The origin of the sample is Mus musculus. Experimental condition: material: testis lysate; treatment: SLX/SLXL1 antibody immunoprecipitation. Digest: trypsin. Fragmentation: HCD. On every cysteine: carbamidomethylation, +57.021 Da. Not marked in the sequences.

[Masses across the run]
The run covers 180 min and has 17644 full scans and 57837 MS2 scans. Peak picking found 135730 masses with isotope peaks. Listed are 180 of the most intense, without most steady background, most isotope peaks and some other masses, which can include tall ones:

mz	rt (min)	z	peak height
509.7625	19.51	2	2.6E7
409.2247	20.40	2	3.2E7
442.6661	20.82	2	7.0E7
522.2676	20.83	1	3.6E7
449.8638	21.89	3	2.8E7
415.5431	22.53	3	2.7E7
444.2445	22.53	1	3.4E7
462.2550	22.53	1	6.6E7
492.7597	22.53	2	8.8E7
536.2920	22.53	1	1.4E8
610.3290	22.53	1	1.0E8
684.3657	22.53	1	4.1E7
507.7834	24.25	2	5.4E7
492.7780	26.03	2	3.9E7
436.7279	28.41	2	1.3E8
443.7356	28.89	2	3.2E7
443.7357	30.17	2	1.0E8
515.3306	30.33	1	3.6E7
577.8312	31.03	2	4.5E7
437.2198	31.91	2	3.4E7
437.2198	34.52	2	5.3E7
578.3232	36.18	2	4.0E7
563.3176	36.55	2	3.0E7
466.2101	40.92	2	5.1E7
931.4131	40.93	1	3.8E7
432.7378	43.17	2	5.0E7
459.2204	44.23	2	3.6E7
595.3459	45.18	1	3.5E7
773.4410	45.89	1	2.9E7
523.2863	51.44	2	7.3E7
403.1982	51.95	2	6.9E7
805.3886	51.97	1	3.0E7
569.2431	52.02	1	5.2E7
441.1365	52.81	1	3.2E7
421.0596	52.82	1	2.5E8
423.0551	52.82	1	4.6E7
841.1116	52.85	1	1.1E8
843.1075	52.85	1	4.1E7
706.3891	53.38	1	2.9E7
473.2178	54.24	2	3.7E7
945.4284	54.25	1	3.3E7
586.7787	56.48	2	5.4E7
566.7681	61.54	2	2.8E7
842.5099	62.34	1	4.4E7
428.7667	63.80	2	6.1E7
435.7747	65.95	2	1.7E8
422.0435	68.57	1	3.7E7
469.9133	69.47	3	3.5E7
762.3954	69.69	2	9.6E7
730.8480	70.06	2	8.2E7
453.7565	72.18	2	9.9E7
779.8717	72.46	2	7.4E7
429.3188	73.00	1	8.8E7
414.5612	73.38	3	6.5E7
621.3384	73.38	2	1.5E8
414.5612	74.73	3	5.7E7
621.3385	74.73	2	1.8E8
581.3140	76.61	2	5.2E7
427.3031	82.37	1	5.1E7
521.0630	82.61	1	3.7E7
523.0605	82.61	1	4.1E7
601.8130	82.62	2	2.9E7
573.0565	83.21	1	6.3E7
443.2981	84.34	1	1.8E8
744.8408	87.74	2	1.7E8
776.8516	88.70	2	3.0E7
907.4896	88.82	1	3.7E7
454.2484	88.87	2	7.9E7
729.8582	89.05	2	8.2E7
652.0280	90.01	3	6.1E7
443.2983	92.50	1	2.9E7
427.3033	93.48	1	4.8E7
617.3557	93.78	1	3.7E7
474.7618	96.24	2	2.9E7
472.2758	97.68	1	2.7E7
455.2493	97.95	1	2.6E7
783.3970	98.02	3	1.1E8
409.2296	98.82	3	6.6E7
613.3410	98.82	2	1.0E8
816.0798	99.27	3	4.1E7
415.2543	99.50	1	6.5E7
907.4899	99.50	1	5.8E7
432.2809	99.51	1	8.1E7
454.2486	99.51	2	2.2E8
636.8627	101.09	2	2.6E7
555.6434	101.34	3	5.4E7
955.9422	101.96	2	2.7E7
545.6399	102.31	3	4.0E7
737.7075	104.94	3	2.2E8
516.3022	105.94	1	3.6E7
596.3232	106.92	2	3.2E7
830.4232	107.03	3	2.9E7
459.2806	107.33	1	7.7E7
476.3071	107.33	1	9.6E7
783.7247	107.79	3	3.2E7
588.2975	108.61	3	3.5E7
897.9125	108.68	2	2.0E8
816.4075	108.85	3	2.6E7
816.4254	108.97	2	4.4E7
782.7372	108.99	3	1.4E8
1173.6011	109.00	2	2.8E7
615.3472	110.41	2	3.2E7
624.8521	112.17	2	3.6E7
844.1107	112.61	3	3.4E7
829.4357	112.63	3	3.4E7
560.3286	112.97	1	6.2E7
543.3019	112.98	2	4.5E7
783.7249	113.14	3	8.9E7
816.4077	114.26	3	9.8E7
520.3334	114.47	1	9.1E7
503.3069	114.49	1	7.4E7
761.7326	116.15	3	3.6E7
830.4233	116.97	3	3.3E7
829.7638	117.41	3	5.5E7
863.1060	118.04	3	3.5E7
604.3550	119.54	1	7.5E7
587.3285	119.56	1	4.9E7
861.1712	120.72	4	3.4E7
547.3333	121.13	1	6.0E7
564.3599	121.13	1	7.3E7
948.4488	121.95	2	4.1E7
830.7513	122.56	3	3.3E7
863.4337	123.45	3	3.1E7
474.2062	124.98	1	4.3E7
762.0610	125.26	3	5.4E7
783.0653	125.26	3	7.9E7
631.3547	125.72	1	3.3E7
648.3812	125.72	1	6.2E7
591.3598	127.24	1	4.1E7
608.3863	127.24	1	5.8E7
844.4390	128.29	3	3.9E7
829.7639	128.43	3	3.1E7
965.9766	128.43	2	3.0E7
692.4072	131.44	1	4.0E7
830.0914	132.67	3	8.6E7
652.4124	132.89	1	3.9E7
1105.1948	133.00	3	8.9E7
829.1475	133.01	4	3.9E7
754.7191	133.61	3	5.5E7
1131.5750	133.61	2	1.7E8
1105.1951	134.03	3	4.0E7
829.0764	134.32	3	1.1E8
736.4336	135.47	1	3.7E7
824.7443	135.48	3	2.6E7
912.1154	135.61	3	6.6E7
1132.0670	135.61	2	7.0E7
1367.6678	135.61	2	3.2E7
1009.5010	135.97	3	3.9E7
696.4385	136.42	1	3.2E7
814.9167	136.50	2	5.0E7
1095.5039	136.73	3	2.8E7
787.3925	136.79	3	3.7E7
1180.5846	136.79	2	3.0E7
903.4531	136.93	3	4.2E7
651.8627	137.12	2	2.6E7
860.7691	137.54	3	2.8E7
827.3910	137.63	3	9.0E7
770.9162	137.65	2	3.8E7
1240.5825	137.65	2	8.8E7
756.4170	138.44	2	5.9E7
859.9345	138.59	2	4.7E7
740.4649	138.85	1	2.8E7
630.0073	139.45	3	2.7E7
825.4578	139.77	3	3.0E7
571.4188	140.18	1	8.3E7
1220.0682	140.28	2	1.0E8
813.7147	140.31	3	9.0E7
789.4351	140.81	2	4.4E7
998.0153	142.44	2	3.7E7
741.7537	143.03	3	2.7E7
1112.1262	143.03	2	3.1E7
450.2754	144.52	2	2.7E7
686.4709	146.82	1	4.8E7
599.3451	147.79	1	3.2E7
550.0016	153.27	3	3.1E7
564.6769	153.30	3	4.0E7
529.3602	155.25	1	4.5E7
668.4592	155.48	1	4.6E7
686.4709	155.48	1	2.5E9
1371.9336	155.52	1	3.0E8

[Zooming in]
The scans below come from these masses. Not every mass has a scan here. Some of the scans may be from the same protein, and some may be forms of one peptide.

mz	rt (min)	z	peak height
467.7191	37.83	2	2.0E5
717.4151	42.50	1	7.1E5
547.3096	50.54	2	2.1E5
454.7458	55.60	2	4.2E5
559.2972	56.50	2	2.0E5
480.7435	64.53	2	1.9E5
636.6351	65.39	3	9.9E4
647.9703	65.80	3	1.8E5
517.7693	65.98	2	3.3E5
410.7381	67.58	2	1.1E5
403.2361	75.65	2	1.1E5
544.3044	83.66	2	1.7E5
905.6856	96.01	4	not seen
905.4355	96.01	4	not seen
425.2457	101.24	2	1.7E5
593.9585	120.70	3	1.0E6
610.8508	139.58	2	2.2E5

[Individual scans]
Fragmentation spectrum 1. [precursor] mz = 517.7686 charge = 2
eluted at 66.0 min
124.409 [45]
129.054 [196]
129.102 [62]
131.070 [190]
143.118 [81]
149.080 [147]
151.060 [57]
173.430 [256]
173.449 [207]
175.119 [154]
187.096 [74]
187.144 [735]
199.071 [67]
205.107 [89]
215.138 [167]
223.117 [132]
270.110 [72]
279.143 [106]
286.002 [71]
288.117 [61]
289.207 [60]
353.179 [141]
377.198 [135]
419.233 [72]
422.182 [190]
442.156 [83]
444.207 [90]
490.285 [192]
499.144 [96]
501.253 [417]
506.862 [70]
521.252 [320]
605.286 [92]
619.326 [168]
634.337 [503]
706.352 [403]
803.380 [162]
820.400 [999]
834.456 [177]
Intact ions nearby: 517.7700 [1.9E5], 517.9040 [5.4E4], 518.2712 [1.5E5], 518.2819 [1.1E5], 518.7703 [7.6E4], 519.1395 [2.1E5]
Peptide call: EASLLVSCR
Estimated confidence: 95%
Not ruled out: nothing close
Peaks accounted for: [(175.119, "y1"), (270.110, "b3-H2O"), (288.117, "b3"), (422.182, "y3"), (521.252, "y4"), (634.337, "y5"), (834.456, "y7")]

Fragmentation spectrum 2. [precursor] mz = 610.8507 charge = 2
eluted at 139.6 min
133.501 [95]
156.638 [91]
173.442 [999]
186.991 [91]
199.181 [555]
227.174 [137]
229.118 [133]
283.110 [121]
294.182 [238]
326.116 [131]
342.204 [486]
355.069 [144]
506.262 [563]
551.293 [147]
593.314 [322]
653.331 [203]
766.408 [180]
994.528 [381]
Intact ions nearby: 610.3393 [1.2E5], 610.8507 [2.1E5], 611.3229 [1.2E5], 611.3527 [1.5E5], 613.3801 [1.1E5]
Peptide call: LIDILFPDFK
Estimated confidence: 99%
Not ruled out: nothing close
Peaks accounted for: [(199.181, "a2"), (227.174, "b2"), (229.118, "internal ID"), (294.182, "y2"), (342.204, "b3"), (506.262, "y4"), (653.331, "y5"), (766.408, "y6"), (994.528, "y8")]

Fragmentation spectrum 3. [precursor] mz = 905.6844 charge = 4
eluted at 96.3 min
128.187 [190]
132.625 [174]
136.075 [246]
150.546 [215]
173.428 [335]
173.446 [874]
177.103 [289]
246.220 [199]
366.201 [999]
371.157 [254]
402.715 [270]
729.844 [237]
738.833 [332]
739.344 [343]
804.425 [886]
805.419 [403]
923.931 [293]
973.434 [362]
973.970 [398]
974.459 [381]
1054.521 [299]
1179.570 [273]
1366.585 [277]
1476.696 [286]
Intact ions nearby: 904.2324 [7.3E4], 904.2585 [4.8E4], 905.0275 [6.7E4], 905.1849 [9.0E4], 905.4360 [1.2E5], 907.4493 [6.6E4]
Peptide call: DHGPRPPSVSSSNASPSEGVPLTGSYSYPPQSFTK selected as M+2
Estimated confidence: 60%
Not ruled out: nothing close
Peaks accounted for: [(136.075, "Y immonium"), (371.157, "internal PSEG"), (402.715, "y7^2"), (729.844, "b15-H2O^2"), (738.833, "b15^2"), (804.425, "y7"), (923.931, "b19^2"), (973.434, "b20^2"), (1054.521, "y9"), (1476.696, "b15")]

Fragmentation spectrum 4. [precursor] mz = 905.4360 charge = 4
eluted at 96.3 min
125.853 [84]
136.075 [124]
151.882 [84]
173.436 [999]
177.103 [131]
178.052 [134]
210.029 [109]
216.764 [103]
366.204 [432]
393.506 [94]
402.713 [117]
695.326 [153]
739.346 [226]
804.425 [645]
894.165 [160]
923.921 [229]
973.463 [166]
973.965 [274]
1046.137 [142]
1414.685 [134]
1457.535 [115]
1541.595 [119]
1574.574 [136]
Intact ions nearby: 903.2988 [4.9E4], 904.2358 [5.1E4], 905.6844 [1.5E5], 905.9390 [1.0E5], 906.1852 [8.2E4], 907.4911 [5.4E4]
Peptide call: DHGPRPPSVSSSNASPSEGVPLTGSYSYPPQSFTK selected as M+1
Estimated confidence: 60%
Not ruled out: nothing close
Peaks accounted for: [(136.075, "Y immonium"), (402.713, "y7^2"), (695.326, "b14^2"), (804.425, "y7"), (923.921, "b19^2"), (973.463, "b20^2"), (973.965, "b20^2 M+1")]

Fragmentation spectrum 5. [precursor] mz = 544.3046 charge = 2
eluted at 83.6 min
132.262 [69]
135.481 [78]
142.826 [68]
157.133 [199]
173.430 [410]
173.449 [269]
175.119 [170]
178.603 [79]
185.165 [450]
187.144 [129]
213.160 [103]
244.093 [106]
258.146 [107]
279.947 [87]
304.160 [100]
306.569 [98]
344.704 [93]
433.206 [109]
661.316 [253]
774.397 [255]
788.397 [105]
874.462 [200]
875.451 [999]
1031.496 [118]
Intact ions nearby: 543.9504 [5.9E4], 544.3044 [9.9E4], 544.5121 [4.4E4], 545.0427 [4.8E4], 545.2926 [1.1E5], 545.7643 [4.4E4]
Peptide call: VITLIDEER
Estimated confidence: 99%
Not ruled out: nothing close
Peaks accounted for: [(175.119, "y1"), (185.165, "a2"), (213.160, "b2"), (304.160, "y2"), (433.206, "y3"), (661.316, "y5"), (774.397, "y6"), (875.451, "y7")]

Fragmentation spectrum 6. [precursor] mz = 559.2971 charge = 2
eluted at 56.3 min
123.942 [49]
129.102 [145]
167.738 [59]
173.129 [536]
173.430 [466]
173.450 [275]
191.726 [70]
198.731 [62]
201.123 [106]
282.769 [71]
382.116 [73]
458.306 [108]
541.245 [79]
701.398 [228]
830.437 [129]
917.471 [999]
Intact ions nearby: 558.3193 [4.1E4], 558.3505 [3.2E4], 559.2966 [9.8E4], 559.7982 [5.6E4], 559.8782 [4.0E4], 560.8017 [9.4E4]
Peptide call: TVSENEVALR
Estimated confidence: 90%
Not ruled out: nothing close
Peaks accounted for: [(173.129, "a2"), (201.123, "b2"), (458.306, "y4"), (701.398, "y6"), (830.437, "y7"), (917.471, "y8")]

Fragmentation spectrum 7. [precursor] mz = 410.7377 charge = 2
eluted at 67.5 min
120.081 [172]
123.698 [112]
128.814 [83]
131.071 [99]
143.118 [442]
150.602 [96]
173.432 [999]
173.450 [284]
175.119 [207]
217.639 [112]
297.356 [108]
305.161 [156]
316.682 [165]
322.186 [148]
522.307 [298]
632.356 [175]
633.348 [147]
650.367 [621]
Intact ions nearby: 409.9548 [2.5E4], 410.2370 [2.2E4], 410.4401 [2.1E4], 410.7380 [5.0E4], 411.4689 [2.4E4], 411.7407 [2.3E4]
Peptide call: AVQSLFR
Estimated confidence: 95%
Not ruled out: nothing close
Peaks accounted for: [(120.081, "F immonium"), (143.118, "a2"), (175.119, "y1"), (305.161, "y2-NH3"), (316.682, "y5-H2O^2"), (322.186, "y2"), (522.307, "y4"), (632.356, "y5-H2O"), (633.348, "y5-NH3"), (650.367, "y5")]

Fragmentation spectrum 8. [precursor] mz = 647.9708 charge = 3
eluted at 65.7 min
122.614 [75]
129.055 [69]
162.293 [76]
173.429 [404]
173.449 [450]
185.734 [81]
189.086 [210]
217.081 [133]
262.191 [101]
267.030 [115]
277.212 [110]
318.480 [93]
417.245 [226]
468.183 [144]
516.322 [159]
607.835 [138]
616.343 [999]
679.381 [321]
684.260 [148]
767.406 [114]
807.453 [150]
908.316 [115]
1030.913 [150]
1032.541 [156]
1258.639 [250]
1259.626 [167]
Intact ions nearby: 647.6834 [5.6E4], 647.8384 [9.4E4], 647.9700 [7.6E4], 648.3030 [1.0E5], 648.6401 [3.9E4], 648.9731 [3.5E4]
Peptide call: SEDSQHPEPQQYVLER
Estimated confidence: 90%
Not ruled out: nothing close
Peaks accounted for: [(189.086, "a2"), (217.081, "b2"), (417.245, "y3"), (468.183, "internal DSQH"), (516.322, "y4"), (679.381, "y5"), (684.260, "b6"), (1032.541, "y8"), (1258.639, "y10")]

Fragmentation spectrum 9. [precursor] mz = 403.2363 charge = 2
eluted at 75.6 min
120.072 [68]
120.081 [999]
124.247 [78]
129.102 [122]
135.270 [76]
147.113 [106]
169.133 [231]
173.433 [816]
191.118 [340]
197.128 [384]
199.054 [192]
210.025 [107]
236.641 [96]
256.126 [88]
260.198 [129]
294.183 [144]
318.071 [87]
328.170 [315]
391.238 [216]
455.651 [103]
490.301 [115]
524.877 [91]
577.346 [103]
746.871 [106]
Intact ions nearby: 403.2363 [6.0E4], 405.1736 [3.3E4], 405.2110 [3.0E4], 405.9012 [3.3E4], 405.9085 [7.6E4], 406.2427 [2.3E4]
Peptide call: FAPVMIK
Estimated confidence: 99%
Not ruled out: nothing close
Peaks accounted for: [(120.081, "F immonium"), (129.102, "y1-H2O"), (147.113, "y1"), (169.133, "internal PV-CO"), (191.118, "a2"), (197.128, "internal PV"), (260.198, "y2"), (294.183, "y5^2"), (328.170, "internal PVM"), (391.238, "y3"), (490.301, "y4")]

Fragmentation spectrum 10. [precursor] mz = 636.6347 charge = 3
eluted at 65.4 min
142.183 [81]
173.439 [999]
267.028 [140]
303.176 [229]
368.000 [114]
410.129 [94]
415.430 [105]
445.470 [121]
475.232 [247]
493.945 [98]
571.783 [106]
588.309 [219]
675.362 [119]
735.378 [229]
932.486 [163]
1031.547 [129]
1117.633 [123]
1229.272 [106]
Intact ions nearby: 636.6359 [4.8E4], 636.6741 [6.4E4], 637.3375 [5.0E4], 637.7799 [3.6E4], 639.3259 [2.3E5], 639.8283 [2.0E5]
Peptide call: VGPHSTSYSEQFIGDQR
Estimated confidence: 90%
Not ruled out: nothing close
Peaks accounted for: [(303.176, "y2"), (475.232, "y4"), (588.309, "y5"), (735.378, "y6")]

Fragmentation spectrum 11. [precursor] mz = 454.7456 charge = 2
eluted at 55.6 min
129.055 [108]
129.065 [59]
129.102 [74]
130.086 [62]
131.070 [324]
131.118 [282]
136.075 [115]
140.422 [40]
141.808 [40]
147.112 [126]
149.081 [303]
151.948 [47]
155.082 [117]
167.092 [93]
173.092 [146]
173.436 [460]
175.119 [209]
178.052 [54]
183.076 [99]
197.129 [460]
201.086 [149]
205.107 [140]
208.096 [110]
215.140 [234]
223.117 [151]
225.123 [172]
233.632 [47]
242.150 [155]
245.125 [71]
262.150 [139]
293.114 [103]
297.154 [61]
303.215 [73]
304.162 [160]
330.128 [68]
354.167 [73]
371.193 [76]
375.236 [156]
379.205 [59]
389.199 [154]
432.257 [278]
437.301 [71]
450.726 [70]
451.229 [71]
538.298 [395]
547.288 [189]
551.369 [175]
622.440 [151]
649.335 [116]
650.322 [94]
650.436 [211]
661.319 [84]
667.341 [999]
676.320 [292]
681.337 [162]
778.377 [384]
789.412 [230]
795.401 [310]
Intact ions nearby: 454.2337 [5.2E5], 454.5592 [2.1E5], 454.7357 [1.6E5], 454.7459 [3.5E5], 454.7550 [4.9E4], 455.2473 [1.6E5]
Peptide call: LQEYLSR
Estimated confidence: 99%
Not ruled out: nothing close
Peaks accounted for: [(136.075, "Y immonium"), (175.119, "y1"), (225.123, "b2-NH3"), (242.150, "b2"), (245.125, "y2-NH3"), (262.150, "y2"), (354.167, "b3-NH3"), (371.193, "b3"), (375.236, "y3"), (389.199, "y6-H2O^2"), (538.298, "y4"), (649.335, "y5-H2O"), (667.341, "y5"), (778.377, "y6-NH3"), (795.401, "y6")]

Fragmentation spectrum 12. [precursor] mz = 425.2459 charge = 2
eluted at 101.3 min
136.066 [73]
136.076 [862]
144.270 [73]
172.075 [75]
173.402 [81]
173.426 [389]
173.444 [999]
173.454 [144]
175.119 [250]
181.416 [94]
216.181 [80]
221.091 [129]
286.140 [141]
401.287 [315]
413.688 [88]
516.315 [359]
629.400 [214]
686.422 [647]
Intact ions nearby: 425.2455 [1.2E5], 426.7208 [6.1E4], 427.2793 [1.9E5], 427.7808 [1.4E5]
Peptide call: YGLDILR
Estimated confidence: 99%
Not ruled out: nothing close
Peaks accounted for: [(136.076, "Y immonium"), (175.119, "y1"), (221.091, "b2"), (286.140, "internal GLD"), (401.287, "y3"), (516.315, "y4"), (629.400, "y5"), (686.422, "y6")]

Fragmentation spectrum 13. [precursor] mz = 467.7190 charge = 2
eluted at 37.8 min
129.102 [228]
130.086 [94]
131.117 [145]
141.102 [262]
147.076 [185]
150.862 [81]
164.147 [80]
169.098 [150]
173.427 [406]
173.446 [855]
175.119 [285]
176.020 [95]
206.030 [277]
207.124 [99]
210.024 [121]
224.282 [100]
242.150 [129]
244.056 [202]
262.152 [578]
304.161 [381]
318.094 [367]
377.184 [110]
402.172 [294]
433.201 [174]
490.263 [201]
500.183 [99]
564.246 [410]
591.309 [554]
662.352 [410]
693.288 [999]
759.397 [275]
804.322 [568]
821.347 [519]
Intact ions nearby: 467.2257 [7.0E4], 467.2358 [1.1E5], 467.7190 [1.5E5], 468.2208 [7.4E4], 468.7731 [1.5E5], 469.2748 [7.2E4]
Peptide call: IQEMEER
Estimated confidence: 99%
Not ruled out: nothing close
Peaks accounted for: [(175.119, "y1"), (242.150, "b2"), (304.161, "y2"), (402.172, "y6-H2O^2"), (433.201, "y3"), (564.246, "y4"), (693.288, "y5"), (804.322, "y6-NH3"), (821.347, "y6")]

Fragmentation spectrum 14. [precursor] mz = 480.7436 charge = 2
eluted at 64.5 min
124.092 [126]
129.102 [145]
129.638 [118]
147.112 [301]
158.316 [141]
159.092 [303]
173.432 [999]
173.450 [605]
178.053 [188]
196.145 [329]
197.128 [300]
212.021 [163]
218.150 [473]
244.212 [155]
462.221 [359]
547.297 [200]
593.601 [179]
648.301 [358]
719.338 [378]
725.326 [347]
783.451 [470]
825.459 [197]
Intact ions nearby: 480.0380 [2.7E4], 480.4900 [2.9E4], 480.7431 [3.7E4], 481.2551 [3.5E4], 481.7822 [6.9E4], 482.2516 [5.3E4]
Peptide call: QLAWEDAK
Estimated confidence: 99%
Not ruled out: nothing close
Peaks accounted for: [(129.102, "y1-H2O"), (147.112, "y1"), (159.092, "W immonium"), (218.150, "y2"), (462.221, "y4"), (648.301, "y5"), (719.338, "y6"), (725.326, "b6-H2O")]

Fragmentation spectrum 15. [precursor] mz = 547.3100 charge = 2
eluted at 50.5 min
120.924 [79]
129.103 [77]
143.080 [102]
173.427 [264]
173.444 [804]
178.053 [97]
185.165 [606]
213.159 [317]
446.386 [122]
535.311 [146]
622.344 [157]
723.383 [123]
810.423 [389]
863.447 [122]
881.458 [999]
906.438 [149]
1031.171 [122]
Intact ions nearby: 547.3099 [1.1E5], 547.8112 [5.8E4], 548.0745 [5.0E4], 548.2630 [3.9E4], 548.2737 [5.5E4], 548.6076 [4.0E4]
Peptide call: VLASTSTLSSK
Estimated confidence: 99%
Not ruled out: nothing close
Peaks accounted for: [(129.103, "y1-H2O"), (185.165, "a2"), (213.159, "b2"), (535.311, "y5"), (622.344, "y6"), (723.383, "y7"), (810.423, "y8"), (863.447, "y9-H2O"), (881.458, "y9")]

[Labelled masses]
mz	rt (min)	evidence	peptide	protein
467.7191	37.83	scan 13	IQEMEER	Fnbp1 (or a close relative)
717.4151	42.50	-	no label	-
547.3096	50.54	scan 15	VLASTSTLSSK	Zc3h3
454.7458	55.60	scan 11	LQEYLSR	Larp1b
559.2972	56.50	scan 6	TVSENEVALR	Zc3h3
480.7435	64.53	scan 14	QLAWEDAK	Larp1b
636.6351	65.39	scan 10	VGPHSTSYSEQFIGDQR	Zc3h3
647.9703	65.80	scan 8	SEDSQHPEPQQYVLER	Zc3h3
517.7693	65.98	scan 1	EASLLVSCR	Zc3h3
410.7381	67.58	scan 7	AVQSLFR	Nme8
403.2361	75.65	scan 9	FAPVMIK	Nme8
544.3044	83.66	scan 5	VITLIDEER	Nme8
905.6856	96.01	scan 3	DHGPRPPSVSSSNASPSEGVPLTGSYSYPPQSFTK selected as M+2 (uncertain)	Larp1b, if the peptide is right
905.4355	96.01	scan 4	DHGPRPPSVSSSNASPSEGVPLTGSYSYPPQSFTK selected as M+1 (uncertain)	Larp1b, if the peptide is right
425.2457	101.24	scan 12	YGLDILR	Nme8
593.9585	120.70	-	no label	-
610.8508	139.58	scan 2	LIDILFPDFK	Nme8

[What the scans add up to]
- Scans 1, 6, 8, 10 and 15: 5 peptides of Zinc finger CCCH domain-containing protein 3 (Zc3h3, Q8CHP0). These scans cover residues 98-113, 218-227, 246-262, 291-299 and 858-868 of its 950 residues.
- Scans 2, 5, 7, 9 and 12: 5 peptides of Thioredoxin domain-containing protein 3 (Nme8, Q715T0). These scans cover residues 44-50, 110-118, 259-265, 296-305 and 553-559 of its 586 residues.
- Scans 11 and 14: 2 peptides of La ribonucleoprotein 1B (Larp1b, Q9D423). These scans cover residues 105-112 and 179-185 of its 248 residues. Scans 3 and 4 may belong here too.